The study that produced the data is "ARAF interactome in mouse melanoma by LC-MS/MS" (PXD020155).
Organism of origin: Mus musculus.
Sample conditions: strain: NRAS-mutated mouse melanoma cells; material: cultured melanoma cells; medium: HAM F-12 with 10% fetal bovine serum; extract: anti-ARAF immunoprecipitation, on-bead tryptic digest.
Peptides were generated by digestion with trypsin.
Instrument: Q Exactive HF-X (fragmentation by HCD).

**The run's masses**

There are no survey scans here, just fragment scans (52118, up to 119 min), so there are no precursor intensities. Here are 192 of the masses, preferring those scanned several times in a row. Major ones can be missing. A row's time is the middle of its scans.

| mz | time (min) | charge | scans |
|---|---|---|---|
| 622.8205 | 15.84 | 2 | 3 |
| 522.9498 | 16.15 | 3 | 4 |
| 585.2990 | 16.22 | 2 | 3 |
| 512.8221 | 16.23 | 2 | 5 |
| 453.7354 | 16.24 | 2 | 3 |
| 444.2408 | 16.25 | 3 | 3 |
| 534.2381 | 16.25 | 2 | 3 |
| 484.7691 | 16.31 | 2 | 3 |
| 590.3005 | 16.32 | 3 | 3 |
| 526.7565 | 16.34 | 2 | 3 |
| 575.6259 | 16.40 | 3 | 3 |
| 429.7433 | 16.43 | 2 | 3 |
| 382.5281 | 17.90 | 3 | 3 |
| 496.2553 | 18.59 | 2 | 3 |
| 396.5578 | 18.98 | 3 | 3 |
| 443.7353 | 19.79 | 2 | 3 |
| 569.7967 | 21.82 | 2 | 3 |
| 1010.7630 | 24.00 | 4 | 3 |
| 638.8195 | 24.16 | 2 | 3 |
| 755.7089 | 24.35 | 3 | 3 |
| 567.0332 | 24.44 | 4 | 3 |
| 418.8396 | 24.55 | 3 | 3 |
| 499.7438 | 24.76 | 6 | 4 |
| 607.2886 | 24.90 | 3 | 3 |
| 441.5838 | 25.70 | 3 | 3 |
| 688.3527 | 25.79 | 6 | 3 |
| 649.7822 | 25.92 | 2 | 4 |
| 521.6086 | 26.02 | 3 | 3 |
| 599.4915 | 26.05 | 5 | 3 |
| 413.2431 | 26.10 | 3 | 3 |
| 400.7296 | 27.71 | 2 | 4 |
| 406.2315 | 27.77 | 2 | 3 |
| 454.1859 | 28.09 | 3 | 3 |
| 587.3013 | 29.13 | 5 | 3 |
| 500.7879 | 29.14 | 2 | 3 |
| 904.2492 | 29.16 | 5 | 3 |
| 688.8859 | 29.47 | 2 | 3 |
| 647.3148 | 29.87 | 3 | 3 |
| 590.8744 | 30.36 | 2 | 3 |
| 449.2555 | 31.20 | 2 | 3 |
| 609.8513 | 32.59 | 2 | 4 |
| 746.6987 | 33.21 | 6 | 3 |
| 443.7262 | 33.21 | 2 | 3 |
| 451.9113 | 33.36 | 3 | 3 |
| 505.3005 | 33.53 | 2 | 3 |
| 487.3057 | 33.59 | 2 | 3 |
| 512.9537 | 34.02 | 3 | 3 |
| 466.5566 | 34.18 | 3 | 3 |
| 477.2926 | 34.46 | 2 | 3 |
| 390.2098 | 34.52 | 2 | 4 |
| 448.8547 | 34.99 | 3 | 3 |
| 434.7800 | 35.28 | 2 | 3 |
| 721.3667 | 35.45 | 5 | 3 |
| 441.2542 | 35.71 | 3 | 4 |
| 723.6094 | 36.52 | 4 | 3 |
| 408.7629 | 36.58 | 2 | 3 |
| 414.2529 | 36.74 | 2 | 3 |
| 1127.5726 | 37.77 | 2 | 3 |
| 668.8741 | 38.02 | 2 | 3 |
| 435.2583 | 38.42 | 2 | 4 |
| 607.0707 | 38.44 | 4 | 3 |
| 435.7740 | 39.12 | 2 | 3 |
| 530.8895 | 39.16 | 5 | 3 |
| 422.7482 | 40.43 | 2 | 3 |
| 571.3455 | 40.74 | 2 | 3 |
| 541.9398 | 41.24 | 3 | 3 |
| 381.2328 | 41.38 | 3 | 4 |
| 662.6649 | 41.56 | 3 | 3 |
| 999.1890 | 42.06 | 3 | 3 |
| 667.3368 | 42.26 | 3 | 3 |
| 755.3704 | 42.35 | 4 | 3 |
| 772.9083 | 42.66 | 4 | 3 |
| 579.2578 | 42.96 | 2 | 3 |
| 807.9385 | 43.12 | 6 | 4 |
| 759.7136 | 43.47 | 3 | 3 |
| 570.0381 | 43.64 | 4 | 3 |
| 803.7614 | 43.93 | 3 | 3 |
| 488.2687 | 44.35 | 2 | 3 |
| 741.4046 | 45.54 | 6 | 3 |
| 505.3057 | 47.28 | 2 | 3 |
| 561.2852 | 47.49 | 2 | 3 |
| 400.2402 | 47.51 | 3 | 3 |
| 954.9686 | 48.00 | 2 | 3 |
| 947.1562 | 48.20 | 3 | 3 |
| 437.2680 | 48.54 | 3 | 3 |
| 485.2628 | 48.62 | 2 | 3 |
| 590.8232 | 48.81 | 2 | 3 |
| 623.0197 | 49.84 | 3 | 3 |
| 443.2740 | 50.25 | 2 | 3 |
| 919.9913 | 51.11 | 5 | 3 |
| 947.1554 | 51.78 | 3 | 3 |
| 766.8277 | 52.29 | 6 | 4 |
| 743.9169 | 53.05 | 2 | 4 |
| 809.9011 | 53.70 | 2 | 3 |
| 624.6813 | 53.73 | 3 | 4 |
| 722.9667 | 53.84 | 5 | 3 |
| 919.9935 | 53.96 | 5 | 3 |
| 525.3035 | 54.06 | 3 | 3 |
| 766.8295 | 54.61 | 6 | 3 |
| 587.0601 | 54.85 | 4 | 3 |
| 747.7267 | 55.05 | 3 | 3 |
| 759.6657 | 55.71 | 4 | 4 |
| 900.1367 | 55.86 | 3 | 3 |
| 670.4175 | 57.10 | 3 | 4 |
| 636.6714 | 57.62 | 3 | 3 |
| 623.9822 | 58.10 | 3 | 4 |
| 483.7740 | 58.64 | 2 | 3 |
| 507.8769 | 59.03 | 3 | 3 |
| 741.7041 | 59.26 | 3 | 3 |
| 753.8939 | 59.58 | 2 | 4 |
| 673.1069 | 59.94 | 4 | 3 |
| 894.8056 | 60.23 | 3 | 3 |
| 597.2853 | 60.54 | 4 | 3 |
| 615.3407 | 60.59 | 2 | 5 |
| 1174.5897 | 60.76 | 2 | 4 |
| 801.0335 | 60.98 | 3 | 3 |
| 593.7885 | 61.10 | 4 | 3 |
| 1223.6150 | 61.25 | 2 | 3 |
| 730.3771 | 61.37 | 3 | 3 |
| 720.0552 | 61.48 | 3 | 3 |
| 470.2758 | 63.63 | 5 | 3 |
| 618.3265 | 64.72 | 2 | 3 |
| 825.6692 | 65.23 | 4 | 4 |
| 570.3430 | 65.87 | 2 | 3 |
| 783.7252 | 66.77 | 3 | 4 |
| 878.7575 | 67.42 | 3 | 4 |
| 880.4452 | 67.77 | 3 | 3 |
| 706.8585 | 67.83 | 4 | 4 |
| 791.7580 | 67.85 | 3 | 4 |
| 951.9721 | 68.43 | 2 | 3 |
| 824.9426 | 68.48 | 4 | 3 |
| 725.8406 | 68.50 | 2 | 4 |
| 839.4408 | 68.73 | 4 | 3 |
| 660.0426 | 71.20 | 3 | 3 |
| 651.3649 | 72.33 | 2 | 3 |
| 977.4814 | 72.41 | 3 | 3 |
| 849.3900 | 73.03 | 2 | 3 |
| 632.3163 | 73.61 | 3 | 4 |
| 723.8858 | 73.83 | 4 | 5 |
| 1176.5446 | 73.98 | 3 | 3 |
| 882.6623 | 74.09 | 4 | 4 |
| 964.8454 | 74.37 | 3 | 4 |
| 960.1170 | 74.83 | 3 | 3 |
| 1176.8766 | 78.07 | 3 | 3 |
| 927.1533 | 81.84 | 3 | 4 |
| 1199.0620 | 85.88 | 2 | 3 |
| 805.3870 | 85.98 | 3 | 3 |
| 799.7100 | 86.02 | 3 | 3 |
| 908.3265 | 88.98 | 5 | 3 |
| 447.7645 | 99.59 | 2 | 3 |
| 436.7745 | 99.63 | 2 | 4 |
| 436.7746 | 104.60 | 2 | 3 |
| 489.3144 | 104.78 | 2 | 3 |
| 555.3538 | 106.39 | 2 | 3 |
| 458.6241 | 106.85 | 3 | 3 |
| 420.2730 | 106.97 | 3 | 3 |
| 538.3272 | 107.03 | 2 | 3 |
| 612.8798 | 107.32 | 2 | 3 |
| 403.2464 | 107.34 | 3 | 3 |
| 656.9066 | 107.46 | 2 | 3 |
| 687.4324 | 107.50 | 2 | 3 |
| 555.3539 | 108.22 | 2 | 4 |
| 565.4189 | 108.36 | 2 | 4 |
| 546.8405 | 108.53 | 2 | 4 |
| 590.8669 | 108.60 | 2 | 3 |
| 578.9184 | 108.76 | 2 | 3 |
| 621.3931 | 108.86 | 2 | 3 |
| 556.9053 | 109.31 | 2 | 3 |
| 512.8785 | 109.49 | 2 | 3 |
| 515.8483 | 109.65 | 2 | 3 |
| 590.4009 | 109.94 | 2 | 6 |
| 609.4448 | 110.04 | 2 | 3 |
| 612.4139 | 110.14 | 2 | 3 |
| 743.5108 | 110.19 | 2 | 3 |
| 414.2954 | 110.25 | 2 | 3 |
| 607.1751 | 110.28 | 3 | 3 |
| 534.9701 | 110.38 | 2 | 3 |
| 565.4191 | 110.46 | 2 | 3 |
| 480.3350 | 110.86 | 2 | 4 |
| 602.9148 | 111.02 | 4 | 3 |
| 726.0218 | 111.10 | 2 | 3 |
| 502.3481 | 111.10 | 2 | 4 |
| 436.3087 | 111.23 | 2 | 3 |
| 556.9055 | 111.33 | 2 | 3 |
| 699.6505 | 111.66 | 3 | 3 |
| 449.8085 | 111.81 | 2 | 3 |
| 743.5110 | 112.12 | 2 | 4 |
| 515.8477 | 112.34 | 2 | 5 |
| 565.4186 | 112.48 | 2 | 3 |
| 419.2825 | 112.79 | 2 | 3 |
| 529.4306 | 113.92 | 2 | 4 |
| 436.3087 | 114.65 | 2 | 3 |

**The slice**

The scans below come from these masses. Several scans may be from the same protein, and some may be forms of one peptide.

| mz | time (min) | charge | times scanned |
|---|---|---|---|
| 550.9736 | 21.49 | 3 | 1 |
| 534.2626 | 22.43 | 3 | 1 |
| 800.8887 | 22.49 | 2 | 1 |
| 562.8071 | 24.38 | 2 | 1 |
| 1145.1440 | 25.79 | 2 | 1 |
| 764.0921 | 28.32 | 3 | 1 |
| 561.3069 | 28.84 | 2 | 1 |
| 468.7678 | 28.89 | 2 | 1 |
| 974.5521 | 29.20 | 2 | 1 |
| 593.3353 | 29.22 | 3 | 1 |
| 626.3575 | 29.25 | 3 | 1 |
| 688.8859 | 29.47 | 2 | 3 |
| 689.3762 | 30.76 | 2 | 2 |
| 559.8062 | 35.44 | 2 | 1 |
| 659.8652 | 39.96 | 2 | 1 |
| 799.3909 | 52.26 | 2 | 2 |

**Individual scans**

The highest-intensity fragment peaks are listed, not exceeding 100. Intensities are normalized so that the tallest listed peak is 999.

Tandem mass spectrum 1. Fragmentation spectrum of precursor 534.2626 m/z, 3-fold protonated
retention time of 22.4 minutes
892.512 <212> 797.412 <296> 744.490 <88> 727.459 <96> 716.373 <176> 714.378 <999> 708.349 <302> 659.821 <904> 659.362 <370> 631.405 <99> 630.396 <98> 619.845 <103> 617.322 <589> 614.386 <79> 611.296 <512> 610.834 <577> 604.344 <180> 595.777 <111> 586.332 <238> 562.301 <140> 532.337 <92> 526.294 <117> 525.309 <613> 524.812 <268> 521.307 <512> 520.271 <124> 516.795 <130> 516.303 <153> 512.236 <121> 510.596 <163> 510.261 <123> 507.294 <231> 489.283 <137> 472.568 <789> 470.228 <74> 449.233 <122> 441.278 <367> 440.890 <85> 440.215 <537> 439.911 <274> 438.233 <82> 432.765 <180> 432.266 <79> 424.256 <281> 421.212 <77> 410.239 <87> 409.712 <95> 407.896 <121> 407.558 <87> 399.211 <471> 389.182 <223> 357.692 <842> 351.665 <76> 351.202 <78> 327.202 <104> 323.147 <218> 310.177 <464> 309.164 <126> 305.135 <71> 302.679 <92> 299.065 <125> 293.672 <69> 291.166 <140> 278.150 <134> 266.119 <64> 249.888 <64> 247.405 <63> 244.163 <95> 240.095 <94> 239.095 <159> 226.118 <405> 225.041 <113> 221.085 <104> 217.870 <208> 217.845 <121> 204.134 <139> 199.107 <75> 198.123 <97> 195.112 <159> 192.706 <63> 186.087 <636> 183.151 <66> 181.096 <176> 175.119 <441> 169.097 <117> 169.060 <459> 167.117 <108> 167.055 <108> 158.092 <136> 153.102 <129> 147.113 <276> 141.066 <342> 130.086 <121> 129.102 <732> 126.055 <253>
Labelled peaks: 714.378 is y8, 659.821 is y13++, 357.692 is y8++, 472.568 is y14+++, 129.102 is y1-H2O, 186.087 is b2, 617.322 is y7, 610.834 is y13-H3PO4++, 440.215 is y13+++, 611.296 is y12++, 521.307 is int. PPPTK, 399.211 is y9-H3PO4++, 169.060 is b2-NH3, 659.362 is y14-H3PO4++, 708.349 is y14++, 797.412 is y9-H3PO4, 424.256 is int. PPTK, 147.113 is y1, 291.166 is y3, 204.134 is y2, 158.092 is a2, 309.164 is y7++, 520.271 is y6, 449.233 is y5, 130.086 is y1-NH3, 327.202 is int. PTK
Rank 1: ANPPPTKT(ph)PPASASGK
Estimated confidence: 90%
Competing matches: ANPPPT(ph)KTPPASASGK (5%)
Positional isomers that this scan does not fully resolve.
From: Treacle protein (Tcof1, O08784)

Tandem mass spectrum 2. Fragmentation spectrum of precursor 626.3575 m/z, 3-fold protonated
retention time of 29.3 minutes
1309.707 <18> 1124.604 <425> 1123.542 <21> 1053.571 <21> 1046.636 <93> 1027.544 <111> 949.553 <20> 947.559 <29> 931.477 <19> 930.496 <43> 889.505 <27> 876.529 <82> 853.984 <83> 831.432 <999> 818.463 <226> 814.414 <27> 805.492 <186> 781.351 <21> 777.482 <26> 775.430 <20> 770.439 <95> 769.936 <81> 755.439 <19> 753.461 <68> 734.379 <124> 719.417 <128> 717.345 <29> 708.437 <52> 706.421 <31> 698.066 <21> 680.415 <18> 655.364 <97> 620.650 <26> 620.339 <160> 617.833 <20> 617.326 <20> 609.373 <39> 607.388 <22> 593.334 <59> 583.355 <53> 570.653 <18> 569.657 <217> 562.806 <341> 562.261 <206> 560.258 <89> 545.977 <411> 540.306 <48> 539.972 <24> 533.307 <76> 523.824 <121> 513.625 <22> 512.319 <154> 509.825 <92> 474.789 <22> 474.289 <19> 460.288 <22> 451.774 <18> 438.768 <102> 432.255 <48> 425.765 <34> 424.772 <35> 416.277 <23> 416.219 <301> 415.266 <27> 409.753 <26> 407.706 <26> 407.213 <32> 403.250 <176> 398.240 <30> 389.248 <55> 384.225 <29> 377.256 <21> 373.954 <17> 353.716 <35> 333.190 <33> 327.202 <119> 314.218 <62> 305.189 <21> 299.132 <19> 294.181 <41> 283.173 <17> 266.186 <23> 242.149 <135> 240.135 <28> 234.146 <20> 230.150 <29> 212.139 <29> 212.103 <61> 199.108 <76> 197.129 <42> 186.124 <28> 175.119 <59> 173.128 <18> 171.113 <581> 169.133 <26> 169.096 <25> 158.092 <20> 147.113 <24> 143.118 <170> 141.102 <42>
Labelled peaks: 831.432 is y8, 171.113 is b2, 1124.604 is y11, 545.977 is y16+++, 562.806 is y11++, 416.219 is y8++, 818.463 is y16++, 569.657 is y17+++, 143.118 is a2, 620.339 is y6, 512.319 is int. PTKGK, 242.149 is b3, 719.417 is y14++, 734.379 is y7, 523.824 is b11++, 327.202 is int. PTK, 1027.544 is y10, 655.364 is y13++, 770.439 is y15++ 13C, 1046.636 is b11, 853.984 is y17++, 769.936 is y15++, 199.108 is int. PT, 533.307 is y5, 753.461 is b8, 314.218 is int. KGK, 212.103 is int. PN, 175.119 is y1, 593.334 is y18+++, 432.255 is y4, 930.496 is y9, 141.102 is int. AP-CO, 197.129 is int. PV, 294.181 is int. PPV, 609.373 is int. PTKGKP, 425.765 is b9++, 333.190 is y3, 407.213 is y8-H2O++, 398.240 is int. APTK, 384.225 is int. PTKG, 717.345 is y7-NH3, 230.150 is int. TK, 947.559 is b10, 212.139 is int. TK-H2O, 186.124 is int. KG, 240.135 is int. AAP, 889.505 is y18++, 814.414 is y8-NH3, 415.266 is int. TKGK, 407.706 is y8-NH3++, 169.133 is int. PV-CO, 169.096 is int. AP, 474.789 is b10++ 13C, 158.092 is y1-NH3, 474.289 is b10++, 299.132 is int. PNS, 1309.707 is y13
Rank 1: VAAPTKGKPPVPNSTVSAR
Estimated confidence: 99%
From: Treacle protein (Tcof1, O08784)

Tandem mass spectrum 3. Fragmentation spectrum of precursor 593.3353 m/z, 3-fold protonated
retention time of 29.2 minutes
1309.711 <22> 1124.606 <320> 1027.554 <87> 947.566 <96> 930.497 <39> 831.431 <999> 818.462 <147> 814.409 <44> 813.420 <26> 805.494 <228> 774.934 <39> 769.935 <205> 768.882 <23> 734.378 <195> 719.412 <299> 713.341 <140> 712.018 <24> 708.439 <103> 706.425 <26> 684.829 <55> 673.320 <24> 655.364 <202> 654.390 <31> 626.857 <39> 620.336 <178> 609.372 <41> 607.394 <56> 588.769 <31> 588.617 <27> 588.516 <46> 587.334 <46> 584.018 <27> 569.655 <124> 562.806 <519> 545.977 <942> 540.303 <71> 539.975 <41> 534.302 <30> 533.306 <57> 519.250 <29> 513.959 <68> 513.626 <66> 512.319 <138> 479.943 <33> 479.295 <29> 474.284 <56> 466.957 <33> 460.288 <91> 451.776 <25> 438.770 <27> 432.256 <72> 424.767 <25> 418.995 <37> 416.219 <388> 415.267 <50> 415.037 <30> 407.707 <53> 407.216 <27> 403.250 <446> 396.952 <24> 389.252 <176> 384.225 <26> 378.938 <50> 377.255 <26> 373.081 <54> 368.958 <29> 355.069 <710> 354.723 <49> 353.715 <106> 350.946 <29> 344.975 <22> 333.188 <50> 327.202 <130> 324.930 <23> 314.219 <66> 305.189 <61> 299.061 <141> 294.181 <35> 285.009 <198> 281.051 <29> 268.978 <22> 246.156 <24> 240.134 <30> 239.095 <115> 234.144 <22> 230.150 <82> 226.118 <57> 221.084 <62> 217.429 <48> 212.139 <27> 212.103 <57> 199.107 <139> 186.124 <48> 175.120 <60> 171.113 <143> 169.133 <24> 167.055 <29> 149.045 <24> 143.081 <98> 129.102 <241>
Against scan 2, the neutral mass is about 99.07 Da lighter. Recurring here: that scan's y11++, y13, y13++, y14++, y15++, y16++, y16+++ and y17+++. Moved by the same mass, divided by the ion's charge: that scan's b3 to 143.081 (b2 here), b8 to 654.390 (b7 here), b11 to 947.566 (b10 here), b11++ to 474.284 (b10++ here).
Labelled peaks: 831.431 is y8, 545.977 is y16+++, 562.806 is y11++, 416.219 is y8++, 1124.606 is y11, 719.412 is y14++, 769.935 is y15++, 655.364 is y13++, 734.378 is y7, 620.336 is y6, 818.462 is y16++, 171.113 is int. PT-CO, 199.107 is int. PT, 512.319 is int. PTKGK, 327.202 is int. PTK, 569.655 is y17+++, 143.081 is b2, 947.566 is b10, 1027.554 is y10, 230.150 is int. TK, 432.256 is y4, 513.959 is y15+++ 13C, 513.626 is y15+++, 314.219 is int. KGK, 175.120 is y1, 533.306 is y5, 212.103 is int. PN, 474.284 is b10++, 407.707 is y8-NH3++, 333.188 is y3, 415.267 is int. TKGK, 186.124 is int. KG, 587.334 is p-H2O+++, 814.409 is y8-NH3, 609.372 is int. PTKGKP, 626.857 is y12++, 930.497 is y9, 294.181 is int. PPV, 654.390 is b7, 240.134 is b3, 407.216 is y8-H2O++, 212.139 is a3, 384.225 is int. PTKG, 813.420 is y8-H2O, 246.156 is y2, 1309.711 is y13
Rank 1: AAPTKGKPPVPNSTVSAR
Estimated confidence: 99%
From: Treacle protein (Tcof1, O08784)

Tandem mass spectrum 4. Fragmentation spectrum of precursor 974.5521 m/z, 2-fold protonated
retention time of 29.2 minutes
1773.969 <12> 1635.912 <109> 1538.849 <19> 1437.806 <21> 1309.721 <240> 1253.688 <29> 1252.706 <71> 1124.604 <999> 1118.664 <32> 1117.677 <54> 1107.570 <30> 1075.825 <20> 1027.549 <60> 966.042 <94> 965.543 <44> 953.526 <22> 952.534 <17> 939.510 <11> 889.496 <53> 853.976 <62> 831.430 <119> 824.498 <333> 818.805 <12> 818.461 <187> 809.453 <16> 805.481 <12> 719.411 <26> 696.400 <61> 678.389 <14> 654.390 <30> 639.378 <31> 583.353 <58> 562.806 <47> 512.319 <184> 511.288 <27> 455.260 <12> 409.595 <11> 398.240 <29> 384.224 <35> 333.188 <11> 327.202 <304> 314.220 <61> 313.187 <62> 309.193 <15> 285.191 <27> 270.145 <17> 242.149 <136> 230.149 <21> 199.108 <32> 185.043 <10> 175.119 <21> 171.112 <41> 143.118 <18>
Relative to scan 2, the neutral mass is about 71.04 Da heavier. Recurring here: scan 2's y10, y11, y11++, y13, y14++, y16++, y17++ and y18++. Moved by the same mass: scan 2's b2 to 242.149 (b3 here), b3 to 313.187 (b4 here), b8 to 824.498 (b9 here), b11 to 1117.677 (b12 here).
Labelled peaks: 1124.604 is y11, 824.498 is b9, 327.202 is int. PTK, 1309.721 is y13, 818.461 is y16++, 512.319 is int. PTKGK, 242.149 is b3, 831.430 is y8, 1635.912 is y16, 966.042 is p-NH3++, 1252.706 is y12, 313.187 is b4, 853.976 is y17++, 314.220 is int. KGK, 696.400 is b8, 1027.549 is y10, 1117.677 is b12, 889.496 is y18++, 562.806 is y11++, 965.543 is p-H2O++, 171.112 is b2, 384.224 is int. PTKG, 199.108 is int. PT, 639.378 is b7, 1107.570 is y11-NH3, 398.240 is int. APTK, 285.191 is a4, 511.288 is b6, 719.411 is y14++, 175.119 is y1, 1437.806 is y14, 230.149 is int. TK, 1538.849 is y15, 143.118 is a2, 270.145 is int. APT, 809.453 is y16-H2O++, 309.193 is int. PTK-H2O, 678.389 is b8-H2O, 1773.969 is b19, 333.188 is y3
Rank 1: AVAAPTKGKPPVPNSTVSAR
Estimated confidence: 99%
From: Treacle protein (Tcof1, O08784)

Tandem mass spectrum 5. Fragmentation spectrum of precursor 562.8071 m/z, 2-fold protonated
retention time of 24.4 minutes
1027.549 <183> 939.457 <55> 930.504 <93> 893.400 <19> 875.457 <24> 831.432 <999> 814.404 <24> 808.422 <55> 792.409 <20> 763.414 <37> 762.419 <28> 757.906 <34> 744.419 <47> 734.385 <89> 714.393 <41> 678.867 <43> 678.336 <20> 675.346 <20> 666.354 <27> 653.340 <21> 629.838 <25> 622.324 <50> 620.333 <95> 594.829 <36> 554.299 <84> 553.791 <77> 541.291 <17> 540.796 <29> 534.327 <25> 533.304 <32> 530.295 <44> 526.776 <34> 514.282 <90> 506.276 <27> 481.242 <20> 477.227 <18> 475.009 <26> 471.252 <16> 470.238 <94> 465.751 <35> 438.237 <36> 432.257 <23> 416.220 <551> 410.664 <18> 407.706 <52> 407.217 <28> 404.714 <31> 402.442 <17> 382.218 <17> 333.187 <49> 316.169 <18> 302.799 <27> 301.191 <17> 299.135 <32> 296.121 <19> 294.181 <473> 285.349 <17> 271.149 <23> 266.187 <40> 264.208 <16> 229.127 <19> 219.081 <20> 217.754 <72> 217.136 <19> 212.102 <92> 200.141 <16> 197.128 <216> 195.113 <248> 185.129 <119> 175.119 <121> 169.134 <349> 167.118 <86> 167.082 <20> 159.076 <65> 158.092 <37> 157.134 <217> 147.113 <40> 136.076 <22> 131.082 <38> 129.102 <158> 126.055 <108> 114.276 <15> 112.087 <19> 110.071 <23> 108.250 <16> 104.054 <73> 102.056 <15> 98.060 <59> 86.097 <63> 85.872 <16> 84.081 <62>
Relative to scan 3, this peptide measures about 653.38 Da lighter. Shared peaks include scan 3's y4, y5, y6, y7, y8, y8++, y9 and y10. Shifted by that mass: scan 3's b10 to 294.181 (b3 here).
Labelled peaks: 831.432 is y8, 416.220 is y8++, 294.181 is b3, 169.134 is int. PV-CO, 195.113 is b2, 197.128 is int. PV, 1027.549 is y10, 175.119 is y1, 620.333 is y6, 930.504 is y9, 212.102 is int. PN, 514.282 is y10++, 734.385 is y7, 167.118 is a2, 554.299 is p-NH3++, 553.791 is p-H2O++, 159.076 is int. SA, 407.706 is y8-NH3++, 333.187 is y3, 266.187 is a3, 131.082 is int. SA-CO, 158.092 is y1-NH3, 465.751 is y9++, 533.304 is y5, 299.135 is int. PNS, 407.217 is y8-H2O++, 814.404 is y8-NH3, 432.257 is y4, 792.409 is b8, 675.346 is b7-H2O, 112.087 is imm. R-NH3, 229.127 is y2-NH3
Rank 1: PPVPNSTVSAR
Estimated confidence: 99%
From: Treacle protein (Tcof1, O08784)

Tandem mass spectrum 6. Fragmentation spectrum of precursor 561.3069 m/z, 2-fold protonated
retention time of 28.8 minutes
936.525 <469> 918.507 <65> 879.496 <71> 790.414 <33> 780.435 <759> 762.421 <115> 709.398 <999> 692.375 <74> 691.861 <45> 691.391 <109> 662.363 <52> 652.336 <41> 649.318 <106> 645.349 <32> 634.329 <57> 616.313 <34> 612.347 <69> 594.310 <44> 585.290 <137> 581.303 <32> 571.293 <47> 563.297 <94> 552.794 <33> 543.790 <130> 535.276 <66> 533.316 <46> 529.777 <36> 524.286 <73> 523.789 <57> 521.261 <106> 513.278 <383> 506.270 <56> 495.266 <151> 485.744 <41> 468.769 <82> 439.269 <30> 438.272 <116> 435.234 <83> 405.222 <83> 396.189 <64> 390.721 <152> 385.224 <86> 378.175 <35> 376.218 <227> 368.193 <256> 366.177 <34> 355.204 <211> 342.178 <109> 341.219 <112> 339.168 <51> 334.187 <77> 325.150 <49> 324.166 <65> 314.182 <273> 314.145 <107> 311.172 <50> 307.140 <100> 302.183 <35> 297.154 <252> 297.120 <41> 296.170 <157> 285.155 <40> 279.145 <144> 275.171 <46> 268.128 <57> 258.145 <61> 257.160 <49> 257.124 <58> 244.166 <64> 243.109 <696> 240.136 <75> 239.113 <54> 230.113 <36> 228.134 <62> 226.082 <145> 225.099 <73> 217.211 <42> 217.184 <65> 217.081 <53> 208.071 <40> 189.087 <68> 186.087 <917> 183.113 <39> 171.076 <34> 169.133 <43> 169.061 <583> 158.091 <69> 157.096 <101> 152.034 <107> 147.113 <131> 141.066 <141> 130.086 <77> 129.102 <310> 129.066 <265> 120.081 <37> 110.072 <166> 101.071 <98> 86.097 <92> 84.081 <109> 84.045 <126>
Labelled peaks: 709.398 is y6, 186.087 is b2, 780.435 is y7, 243.109 is b3, 169.061 is b2-NH3, 936.525 is y9, 513.278 is y4, 129.102 is y1-H2O, 314.182 is a4, 376.218 is y3, 355.204 is y6++, 110.072 is imm. H, 390.721 is y7++, 495.266 is y4-H2O, 226.082 is b3-NH3, 147.113 is y1, 84.045 is imm. Q-NH3, 762.421 is y7-H2O, 342.178 is b4, 84.081 is imm. K-NH3, 691.391 is y6-H2O, 157.096 is int. GV, 101.071 is imm. Q, 563.297 is int. PVHTQ, 435.234 is int. PVHT, 405.222 is int. APVH, 468.769 is y9++, 130.086 is y1-NH3, 334.187 is int. PVH, 692.375 is y6-NH3, 524.286 is y10-NH3++, 225.099 is b3-H2O, 158.091 is a2, 612.347 is y5, 918.507 is y9-H2O, 324.166 is b4-H2O, 396.189 is b5-NH3, 228.134 is int. GVA, 258.145 is y2-NH3, 523.789 is y10-H2O++, 239.113 is int. HT, 257.160 is y2-H2O, 325.150 is b4-NH3, 275.171 is y2, 285.155 is int. QGV, 230.113 is int. TQ, 552.794 is p-NH3++
Rank 1: GQGVAPVHTQK
Estimated confidence: 99%
From: Treacle protein (Tcof1, O08784)

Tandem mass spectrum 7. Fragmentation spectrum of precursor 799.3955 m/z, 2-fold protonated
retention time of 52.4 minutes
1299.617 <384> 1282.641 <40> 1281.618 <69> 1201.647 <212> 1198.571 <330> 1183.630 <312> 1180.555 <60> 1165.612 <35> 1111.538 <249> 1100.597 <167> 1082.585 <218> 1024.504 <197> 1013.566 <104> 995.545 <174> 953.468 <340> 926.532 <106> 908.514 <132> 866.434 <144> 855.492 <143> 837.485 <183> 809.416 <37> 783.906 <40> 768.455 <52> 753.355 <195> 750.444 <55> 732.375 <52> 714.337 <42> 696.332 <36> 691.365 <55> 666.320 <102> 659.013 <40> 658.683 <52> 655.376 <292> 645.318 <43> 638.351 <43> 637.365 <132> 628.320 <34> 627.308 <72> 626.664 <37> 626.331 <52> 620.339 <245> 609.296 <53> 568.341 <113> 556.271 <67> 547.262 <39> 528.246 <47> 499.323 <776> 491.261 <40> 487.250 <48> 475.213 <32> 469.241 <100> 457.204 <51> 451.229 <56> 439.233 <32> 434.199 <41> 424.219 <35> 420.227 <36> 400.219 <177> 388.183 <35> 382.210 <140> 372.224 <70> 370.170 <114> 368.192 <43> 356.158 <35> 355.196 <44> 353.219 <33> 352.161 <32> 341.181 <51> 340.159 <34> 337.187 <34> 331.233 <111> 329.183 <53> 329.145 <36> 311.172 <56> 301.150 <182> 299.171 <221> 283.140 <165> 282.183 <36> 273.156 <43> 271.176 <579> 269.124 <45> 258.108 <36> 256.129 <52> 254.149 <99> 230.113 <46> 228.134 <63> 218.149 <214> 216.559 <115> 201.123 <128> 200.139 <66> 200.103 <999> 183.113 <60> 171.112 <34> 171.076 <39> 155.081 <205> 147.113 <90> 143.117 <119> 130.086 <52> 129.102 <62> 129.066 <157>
Labelled peaks: 200.103 is b3, 499.323 is y5, 271.176 is a4, 1299.617 is y13, 953.468 is y9, 1198.571 is y12, 655.376 is y7-H3PO4, 1111.538 is y11, 299.171 is b4, 218.149 is y2, 1201.647 is y13-H3PO4, 1024.504 is y10, 753.355 is y7, 400.219 is b5, 1100.597 is y12-H3PO4, 129.066 is b2, 866.434 is y8, 855.492 is y9-H3PO4, 382.210 is b5-H2O, 201.123 is y2-NH3, 143.117 is int. AV-CO, 568.341 is y6-H3PO4, 331.233 is y3, 926.532 is y10-H3PO4, 1013.566 is y11-H3PO4, 666.320 is y6, 469.241 is b6-H2O, 147.113 is y1, 627.308 is b8-H2O, 372.224 is a5, 556.271 is y11++, 200.139 is y2-H2O, 228.134 is int. GAV, 129.102 is y1-H2O, 1180.555 is y12-H2O, 329.183 is int. GAVT, 768.455 is y8-H3PO4, 130.086 is y1-NH3, 487.250 is b6, 645.318 is b8, 714.337 is b9-H2O, 547.262 is y11-H2O++, 282.183 is int. PAL, 171.112 is int. AV, 353.219 is int. PALA
Rank 1: AGAVTSSASLSS(ph)PALAK
Estimated confidence: 99%
From: Treacle protein (Tcof1, O08784)

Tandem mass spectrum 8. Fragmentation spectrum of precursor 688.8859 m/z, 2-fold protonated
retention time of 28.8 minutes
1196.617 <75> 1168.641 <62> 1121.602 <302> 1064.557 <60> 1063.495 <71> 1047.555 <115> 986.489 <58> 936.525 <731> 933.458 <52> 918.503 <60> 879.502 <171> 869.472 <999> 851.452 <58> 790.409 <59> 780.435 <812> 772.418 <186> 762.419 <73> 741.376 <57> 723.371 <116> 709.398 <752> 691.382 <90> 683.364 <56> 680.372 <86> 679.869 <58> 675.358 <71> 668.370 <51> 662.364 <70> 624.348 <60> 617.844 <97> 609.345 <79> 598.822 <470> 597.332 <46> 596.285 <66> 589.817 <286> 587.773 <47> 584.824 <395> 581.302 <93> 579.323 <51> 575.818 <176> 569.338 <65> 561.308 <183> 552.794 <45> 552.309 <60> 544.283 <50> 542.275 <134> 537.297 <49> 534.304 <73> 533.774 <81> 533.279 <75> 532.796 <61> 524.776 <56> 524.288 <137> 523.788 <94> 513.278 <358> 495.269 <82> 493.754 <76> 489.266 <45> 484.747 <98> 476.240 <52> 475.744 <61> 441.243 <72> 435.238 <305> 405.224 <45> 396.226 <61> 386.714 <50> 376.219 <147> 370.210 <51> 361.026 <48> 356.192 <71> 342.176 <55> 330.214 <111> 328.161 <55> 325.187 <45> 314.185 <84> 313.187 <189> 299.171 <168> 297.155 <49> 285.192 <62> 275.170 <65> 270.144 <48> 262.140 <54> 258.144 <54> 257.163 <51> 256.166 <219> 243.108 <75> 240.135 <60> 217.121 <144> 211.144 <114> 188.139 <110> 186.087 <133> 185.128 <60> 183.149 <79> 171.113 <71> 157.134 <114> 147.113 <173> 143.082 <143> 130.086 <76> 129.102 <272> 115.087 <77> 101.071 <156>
Compared with scan 6, the neutral mass is about 255.16 Da heavier. The peaks in common include that scan's y1, y2, y3, y4, y6, y7 and y9. Shifted by that mass: that scan's b2 to 441.243 (b5 here), b4 to 597.332 (b7 here).
Labelled peaks: 780.435 is y7, 709.398 is y6, 936.525 is y9, 513.278 is y4, 435.238 is int. PVHT, 1121.602 is y11, 129.102 is y1-H2O, 256.166 is b3, 313.187 is b4, 561.308 is y11++, 147.113 is y1, 879.502 is y8, 299.171 is int. LGQ, 101.071 is imm. Q, 376.219 is y3, 143.082 is b2, 524.288 is y10-NH3++, 186.087 is int. GQ, 1047.555 is y10-NH3, 157.134 is int. AL-CO, 617.844 is y12++, 523.788 is y10-H2O++, 691.382 is y6-H2O, 680.372 is p-NH3++, 495.269 is y4-H2O, 115.087 is a2, 130.086 is y1-NH3, 243.108 is int. GQG, 762.419 is y7-H2O, 441.243 is b5, 356.192 is int. LGQG, 171.113 is int. LG, 569.338 is a7, 275.170 is y2, 285.192 is a4, 532.796 is y10++, 185.128 is int. AL, 918.503 is y9-H2O, 342.176 is int. GQGV, 258.144 is y2-NH3, 668.370 is b8, 370.210 is int. ALGQ, 579.323 is b7-H2O, 597.332 is b7, 552.794 is y11-NH3++, 325.187 is int. GVAP, 405.224 is int. APVH
Rank 1: AALGQGVAPVHTQK
Estimated confidence: 99%
From: Treacle protein (Tcof1, O08784)

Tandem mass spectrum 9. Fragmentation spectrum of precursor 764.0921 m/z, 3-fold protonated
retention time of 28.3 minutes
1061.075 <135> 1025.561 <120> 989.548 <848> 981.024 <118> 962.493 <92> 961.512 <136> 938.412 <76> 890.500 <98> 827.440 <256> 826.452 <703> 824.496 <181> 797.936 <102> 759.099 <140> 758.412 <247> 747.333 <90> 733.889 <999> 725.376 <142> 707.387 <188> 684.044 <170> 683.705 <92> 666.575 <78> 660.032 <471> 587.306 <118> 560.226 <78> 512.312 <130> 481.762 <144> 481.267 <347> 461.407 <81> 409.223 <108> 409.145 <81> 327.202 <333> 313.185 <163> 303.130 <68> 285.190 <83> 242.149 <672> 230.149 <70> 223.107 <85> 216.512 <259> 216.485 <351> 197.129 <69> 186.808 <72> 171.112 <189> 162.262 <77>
Compared with scan 4, this peptide measures about 342.16 Da heavier. Shared peaks include scan 4's b2, b3, b4 and b9. Moved by the same mass, divided by the ion's charge: that scan's y11++ to 733.889 (y14++ here), y14++ to 890.500 (y17++ here), y16++ to 989.548 (y19++ here).
Labelled peaks: 733.889 is y14++, 989.548 is y19++, 826.452 is y16++, 242.149 is b3, 481.267 is y9++, 327.202 is int. PTK, 758.412 is p-NH3+++, 171.112 is b2, 707.387 is y21+++, 824.496 is b9, 313.185 is b4, 725.376 is y14-NH3++, 961.512 is y9, 587.306 is y11++, 981.024 is y19-NH3++, 797.936 is y15++, 890.500 is y17++, 285.190 is a4, 230.149 is int. TK, 197.129 is int. PV
Rank 1: AVAAPTKGKPPVPN(deam)STVSARGQR
Estimated confidence: 85%
Competing matches: other (15%)
From: Treacle protein (Tcof1, O08784)

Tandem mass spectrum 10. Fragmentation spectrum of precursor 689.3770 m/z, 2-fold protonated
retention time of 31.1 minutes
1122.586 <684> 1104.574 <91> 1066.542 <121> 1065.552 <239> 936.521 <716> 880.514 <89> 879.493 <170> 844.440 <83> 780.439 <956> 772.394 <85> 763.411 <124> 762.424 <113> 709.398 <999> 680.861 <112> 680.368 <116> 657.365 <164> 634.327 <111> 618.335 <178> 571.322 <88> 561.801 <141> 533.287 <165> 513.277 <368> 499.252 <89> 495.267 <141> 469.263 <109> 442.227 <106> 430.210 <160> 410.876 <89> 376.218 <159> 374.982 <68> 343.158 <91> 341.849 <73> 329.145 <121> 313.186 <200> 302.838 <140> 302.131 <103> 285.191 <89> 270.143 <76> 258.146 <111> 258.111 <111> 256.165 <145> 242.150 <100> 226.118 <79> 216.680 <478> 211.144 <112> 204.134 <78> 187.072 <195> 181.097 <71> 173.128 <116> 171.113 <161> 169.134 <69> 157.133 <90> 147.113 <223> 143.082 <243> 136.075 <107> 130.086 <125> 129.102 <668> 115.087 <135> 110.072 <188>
Relative to scan 8, the neutral mass is about 0.98 Da heavier. The peaks in common include that scan's b4, y1, y3, y4, y6, y7, y8 and y9. Shifted by that mass, divided by the ion's charge: scan 8's b5 to 442.227, y10++ to 533.287, y11 to 1122.586, y11++ to 561.801, y12++ to 618.335.
Labelled peaks: 709.398 is y6, 780.439 is y7, 936.521 is y9, 1122.586 is y11, 129.102 is y1-H2O, 513.277 is y4, 143.082 is b2, 1065.552 is y10, 147.113 is y1, 313.186 is b4, 187.072 is int. GQ(deam), 110.072 is imm. H, 618.335 is y12++, 879.493 is y8, 533.287 is y10++, 171.113 is int. LG, 376.218 is y3, 256.165 is b3, 561.801 is y11++, 495.267 is y4-H2O, 115.087 is a2, 130.086 is y1-NH3, 763.411 is y7-NH3, 680.368 is p-H2O++, 762.424 is y7-H2O, 680.861 is p-NH3++, 258.146 is y2-NH3, 442.227 is b5, 242.150 is int. ALG, 1104.574 is y11-H2O, 343.158 is int. GQ(deam)GV, 499.252 is b6, 285.191 is a4
Rank 1: AALGQ(deam)GVAPVHTQK
Estimated confidence: 99%
From: Treacle protein (Tcof1, O08784)

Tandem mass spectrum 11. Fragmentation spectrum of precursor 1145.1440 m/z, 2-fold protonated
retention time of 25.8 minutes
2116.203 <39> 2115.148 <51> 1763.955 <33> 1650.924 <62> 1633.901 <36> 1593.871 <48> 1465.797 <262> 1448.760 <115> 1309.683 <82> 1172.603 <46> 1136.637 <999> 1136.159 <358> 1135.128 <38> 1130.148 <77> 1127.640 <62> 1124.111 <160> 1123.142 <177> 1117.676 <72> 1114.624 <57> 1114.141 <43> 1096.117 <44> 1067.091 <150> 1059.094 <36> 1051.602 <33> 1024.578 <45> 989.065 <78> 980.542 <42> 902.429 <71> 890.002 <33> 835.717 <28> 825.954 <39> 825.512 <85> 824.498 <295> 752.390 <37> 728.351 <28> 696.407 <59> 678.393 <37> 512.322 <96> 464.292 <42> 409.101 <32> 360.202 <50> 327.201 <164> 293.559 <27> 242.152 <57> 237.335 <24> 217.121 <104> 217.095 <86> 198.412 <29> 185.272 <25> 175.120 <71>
Compared with scan 9, the neutral mass is about 0.98 Da lighter. The peaks in common include that scan's b3 and b9. Shifted by that mass, divided by the ion's charge: that scan's y16++ to 825.954, y17++ to 890.002, y19++ to 989.065.
Labelled peaks: 1136.637 is p-NH3++, 1136.159 is p-H2O++, 824.498 is b9, 1465.797 is y14, 1448.760 is y14-NH3, 512.322 is int. PTKGK, 989.065 is y19++, 1117.676 is b12, 175.120 is y1, 1650.924 is y16, 696.407 is b8, 242.152 is b3, 2115.148 is b22, 360.202 is y3, 1593.871 is y15, 1172.603 is y11, 1024.578 is y20++, 980.542 is y19-NH3++, 825.954 is y16++, 678.393 is b8-H2O, 1633.901 is y16-NH3, 890.002 is y17++
Rank 1: AVAAPTKGKPPVPNSTVSARGQR
Estimated confidence: 90%
From: Treacle protein (Tcof1, O08784)

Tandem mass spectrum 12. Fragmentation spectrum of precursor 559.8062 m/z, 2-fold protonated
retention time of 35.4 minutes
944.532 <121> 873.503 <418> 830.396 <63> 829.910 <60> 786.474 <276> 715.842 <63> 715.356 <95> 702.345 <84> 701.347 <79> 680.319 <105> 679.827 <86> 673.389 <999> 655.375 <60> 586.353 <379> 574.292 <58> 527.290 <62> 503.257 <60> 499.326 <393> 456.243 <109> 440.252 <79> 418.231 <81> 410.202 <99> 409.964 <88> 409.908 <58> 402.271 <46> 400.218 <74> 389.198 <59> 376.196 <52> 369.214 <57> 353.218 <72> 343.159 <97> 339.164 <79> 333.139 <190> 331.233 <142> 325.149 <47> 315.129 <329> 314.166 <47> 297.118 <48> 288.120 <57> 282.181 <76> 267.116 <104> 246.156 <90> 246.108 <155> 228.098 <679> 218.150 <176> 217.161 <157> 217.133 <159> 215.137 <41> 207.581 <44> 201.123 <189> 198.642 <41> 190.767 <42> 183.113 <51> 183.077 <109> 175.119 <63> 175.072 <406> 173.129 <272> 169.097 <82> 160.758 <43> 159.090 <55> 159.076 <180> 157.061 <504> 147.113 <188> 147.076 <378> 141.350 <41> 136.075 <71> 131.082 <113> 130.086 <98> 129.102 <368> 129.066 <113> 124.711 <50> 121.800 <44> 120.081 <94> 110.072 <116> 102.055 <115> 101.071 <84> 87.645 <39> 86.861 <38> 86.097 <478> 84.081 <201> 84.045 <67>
Relative to scan 7, this peptide measures about 479.18 Da lighter. Recurring here: scan 7's y1, y2, y3 and y5.
Labelled peaks: 673.389 is y7, 228.098 is b3-H2O, 157.061 is b2-H2O, 86.097 is imm. L/I, 873.503 is y9, 175.072 is b2, 499.326 is y5, 586.353 is y6, 147.076 is a2, 129.102 is y1-H2O, 315.129 is b4-H2O, 786.474 is y8, 84.081 is imm. K-NH3, 333.139 is b4, 201.123 is y2-NH3, 147.113 is y1, 159.076 is int. SA, 218.150 is y2, 246.108 is b3, 331.233 is y3, 944.532 is y10, 131.082 is int. SA-CO, 130.086 is y1-NH3, 343.159 is int. SSPA, 169.097 is int. PA, 282.181 is int. PAL, 353.218 is int. PALA, 655.375 is y7-H2O, 369.214 is int. SPAL, 402.271 is y4
Rank 1: SSASLSSPALAK
Estimated confidence: 99%
From: Treacle protein (Tcof1, O08784)

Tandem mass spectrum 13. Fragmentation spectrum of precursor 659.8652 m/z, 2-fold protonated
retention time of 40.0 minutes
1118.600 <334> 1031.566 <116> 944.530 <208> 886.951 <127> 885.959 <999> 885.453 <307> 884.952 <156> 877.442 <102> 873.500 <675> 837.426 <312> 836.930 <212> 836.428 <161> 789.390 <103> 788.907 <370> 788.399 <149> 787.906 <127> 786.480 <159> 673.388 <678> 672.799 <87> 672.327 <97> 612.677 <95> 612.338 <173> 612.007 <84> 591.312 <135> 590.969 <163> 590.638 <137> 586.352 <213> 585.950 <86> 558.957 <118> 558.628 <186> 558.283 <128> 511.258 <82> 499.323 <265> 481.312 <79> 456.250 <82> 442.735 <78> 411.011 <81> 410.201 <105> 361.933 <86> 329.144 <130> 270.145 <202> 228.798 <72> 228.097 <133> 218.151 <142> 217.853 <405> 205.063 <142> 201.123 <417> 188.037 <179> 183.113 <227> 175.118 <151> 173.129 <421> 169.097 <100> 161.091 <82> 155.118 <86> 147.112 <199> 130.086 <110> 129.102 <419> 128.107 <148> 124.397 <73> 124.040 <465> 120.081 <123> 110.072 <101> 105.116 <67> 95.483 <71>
Compared with scan 12, the neutral mass is about 200.12 Da heavier. The peaks in common include scan 12's y1, y2, y5, y6, y7, y8, y9 and y10.
Labelled peaks: 673.388 is y7, 873.500 is y9, 173.129 is a2, 129.102 is y1-H2O, 201.123 is b2, 1118.600 is y12, 499.323 is y5, 183.113 is b2-H2O, 586.352 is y6, 944.530 is y10, 270.145 is b3-H2O, 147.112 is y1, 786.480 is y8, 218.151 is y2, 1031.566 is y11, 130.086 is y1-NH3
Rank 1: VTSSASLSSPALAK
Estimated confidence: 99%
From: Treacle protein (Tcof1, O08784)

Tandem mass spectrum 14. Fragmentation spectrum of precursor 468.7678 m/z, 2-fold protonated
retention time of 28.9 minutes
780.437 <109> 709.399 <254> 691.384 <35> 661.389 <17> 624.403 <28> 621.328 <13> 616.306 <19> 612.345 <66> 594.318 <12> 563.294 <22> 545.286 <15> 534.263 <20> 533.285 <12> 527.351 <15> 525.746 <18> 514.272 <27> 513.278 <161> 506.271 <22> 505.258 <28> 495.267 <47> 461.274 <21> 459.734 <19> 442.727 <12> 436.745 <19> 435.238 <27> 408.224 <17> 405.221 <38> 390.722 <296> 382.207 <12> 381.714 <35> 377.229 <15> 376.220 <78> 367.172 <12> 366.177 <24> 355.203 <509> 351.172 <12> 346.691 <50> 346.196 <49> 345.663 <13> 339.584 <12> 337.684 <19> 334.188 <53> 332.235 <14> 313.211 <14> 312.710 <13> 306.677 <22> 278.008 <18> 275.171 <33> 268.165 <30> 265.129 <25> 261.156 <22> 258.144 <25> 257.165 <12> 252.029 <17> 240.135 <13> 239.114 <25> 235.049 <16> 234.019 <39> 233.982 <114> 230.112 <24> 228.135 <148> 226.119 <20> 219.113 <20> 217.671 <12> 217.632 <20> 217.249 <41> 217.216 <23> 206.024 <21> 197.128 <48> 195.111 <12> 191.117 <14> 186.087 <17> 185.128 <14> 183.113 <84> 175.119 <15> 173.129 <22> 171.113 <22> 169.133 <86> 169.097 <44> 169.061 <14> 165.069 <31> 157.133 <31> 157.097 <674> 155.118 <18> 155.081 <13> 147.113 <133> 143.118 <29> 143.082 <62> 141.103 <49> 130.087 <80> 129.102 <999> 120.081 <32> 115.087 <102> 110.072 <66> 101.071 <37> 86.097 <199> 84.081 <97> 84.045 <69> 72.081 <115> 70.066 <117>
Compared with scan 6, the neutral mass is about 185.08 Da lighter. Shared peaks include that scan's y2, y3, y4, y5, y6, y6++, y7 and y7++. Moved by the same mass: scan 6's b4 to 157.097 (b2 here).
Labelled peaks: 129.102 is a2, 157.097 is b2, 355.203 is y6++, 390.722 is y7++, 709.399 is y6, 513.278 is y4, 228.135 is b3, 147.113 is y1, 70.066 is imm. P, 72.081 is imm. V, 780.437 is y7, 84.081 is imm. K-NH3, 169.133 is int. PV-CO, 130.087 is y1-NH3, 376.220 is y3, 84.045 is imm. Q-NH3, 612.345 is y5, 110.072 is imm. H, 334.188 is int. PVH, 346.691 is y6-NH3++, 346.196 is y6-H2O++, 141.103 is int. AP-CO, 197.128 is int. PV, 495.267 is y4-H2O, 169.097 is int. AP, 405.221 is int. APVH, 101.071 is imm. Q, 381.714 is y7-H2O++, 691.384 is y6-H2O, 275.171 is y2, 268.165 is int. VAP, 143.118 is int. VA-CO, 435.238 is int. PVHT, 239.114 is int. HT, 258.144 is y2-NH3, 230.112 is int. TQ, 306.677 is y5++, 171.113 is int. VA, 563.294 is int. PVHTQ, 382.207 is y7-NH3++, 367.172 is int. HTQ
Rank 1: GVAPVHTQK
Estimated confidence: 99%
From: Treacle protein (Tcof1, O08784)

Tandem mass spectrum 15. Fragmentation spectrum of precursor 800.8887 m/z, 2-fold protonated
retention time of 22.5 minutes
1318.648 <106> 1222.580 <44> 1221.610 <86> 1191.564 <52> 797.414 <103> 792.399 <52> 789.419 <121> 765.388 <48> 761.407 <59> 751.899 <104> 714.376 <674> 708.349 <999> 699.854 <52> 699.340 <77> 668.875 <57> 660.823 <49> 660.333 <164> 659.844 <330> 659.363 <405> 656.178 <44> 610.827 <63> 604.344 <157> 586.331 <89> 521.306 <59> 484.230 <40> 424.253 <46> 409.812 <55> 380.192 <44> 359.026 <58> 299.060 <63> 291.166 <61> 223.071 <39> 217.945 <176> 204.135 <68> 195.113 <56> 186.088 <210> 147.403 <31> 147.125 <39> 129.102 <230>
The same neutral mass as scan 1, in a different charge state and at about the same time. Shared peaks include scan 1's b2, y2, y3, y8 and y14++.
Labelled peaks: 708.349 is y14++, 714.376 is y8, 659.363 is y14-H3PO4++, 129.102 is y1-H2O, 186.088 is b2, 789.419 is b8-H3PO4, 1318.648 is y13, 751.899 is p-H3PO4++, 797.414 is y9-H3PO4, 1221.610 is y12, 699.340 is b14++, 204.135 is y2, 610.827 is y13-H3PO4++, 291.166 is y3, 521.306 is int. PPPTK, 195.113 is int. PP, 424.253 is int. PPTK, 380.192 is b4
Rank 1: ANPPPTKT(ph)PPASASGK
Estimated confidence: 85%
Competing matches: ANPPPT(ph)KTPPASASGK (5%)
Positional isomers that this scan does not fully resolve.
From: Treacle protein (Tcof1, O08784)

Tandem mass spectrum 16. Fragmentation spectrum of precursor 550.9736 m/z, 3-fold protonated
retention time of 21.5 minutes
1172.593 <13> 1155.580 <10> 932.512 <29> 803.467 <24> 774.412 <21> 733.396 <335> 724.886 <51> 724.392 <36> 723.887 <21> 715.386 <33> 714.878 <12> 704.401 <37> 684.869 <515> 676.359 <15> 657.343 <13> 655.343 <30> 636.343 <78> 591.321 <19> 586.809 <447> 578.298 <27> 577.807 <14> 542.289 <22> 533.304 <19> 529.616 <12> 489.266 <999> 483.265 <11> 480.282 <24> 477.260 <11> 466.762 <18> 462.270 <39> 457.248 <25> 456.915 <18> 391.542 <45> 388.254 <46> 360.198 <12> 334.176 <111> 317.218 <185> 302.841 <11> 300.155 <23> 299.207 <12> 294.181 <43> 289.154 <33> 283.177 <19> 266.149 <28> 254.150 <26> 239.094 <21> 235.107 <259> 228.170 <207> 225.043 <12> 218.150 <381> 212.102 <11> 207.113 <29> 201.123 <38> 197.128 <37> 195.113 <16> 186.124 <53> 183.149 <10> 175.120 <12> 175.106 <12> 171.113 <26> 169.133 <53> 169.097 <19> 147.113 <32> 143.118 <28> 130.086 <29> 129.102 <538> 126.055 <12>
Compared with scan 11, the neutral mass is about 638.37 Da lighter. The peaks in common include that scan's y1 and y3. Shifted by that mass: that scan's b9 to 186.124 (b2 here).
Labelled peaks: 489.266 is y14+++, 684.869 is y13++, 586.809 is y11++, 733.396 is y14++, 636.343 is y12++, 169.133 is int. PV-CO, 186.124 is b2, 724.886 is y14-NH3++, 294.181 is int. PPV, 462.270 is b5-NH3, 201.123 is int. TV, 197.128 is int. PV, 724.392 is y14-H2O++, 266.149 is b3-NH3, 578.298 is y11-NH3++, 457.248 is y13+++ 13C, 283.177 is b3, 169.097 is b2-NH3, 456.915 is y13+++, 195.113 is int. PP, 676.359 is y13-NH3++, 577.807 is y11-H2O++, 657.343 is y6-NH3, 175.120 is y1, 360.198 is y3, 212.102 is int. PN, 1155.580 is y11-NH3
Rank 1: GKPPVPNSTVSARGQR
Estimated confidence: 90%
From: Treacle protein (Tcof1, O08784)

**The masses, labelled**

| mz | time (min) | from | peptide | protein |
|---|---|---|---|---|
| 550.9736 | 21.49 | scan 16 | GKPPVPNSTVSARGQR | Tcof1 |
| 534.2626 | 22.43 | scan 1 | ANPPPTKT(ph)PPASASGK (site uncertain) | Tcof1 |
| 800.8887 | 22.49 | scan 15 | ANPPPTKT(ph)PPASASGK (site uncertain) | Tcof1 |
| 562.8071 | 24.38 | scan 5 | PPVPNSTVSAR | Tcof1 |
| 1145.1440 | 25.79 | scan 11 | AVAAPTKGKPPVPNSTVSARGQR | Tcof1 |
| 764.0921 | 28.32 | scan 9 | AVAAPTKGKPPVPN(deam)STVSARGQR | Tcof1 |
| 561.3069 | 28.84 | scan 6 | GQGVAPVHTQK | Tcof1 |
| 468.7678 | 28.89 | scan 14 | GVAPVHTQK | Tcof1 |
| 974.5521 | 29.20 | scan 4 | AVAAPTKGKPPVPNSTVSAR | Tcof1 |
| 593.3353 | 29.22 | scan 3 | AAPTKGKPPVPNSTVSAR | Tcof1 |
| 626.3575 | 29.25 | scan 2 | VAAPTKGKPPVPNSTVSAR | Tcof1 |
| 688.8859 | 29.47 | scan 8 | AALGQGVAPVHTQK | Tcof1 |
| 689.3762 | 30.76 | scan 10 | AALGQ(deam)GVAPVHTQK | Tcof1 |
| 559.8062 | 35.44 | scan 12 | SSASLSSPALAK | Tcof1 |
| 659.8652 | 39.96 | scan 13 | VTSSASLSSPALAK | Tcof1 |
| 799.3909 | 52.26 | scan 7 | AGAVTSSASLSS(ph)PALAK | Tcof1 |

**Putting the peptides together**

- Scans 1, 2, 3, 4, 5, 6, 7, 8, 9, 10, 11, 12, 13, 14, 15 and 16: 13 peptides of Treacle protein (Tcof1, O08784). These scans cover residues 582-598, 636-649 and 692-730 of its 1320 residues.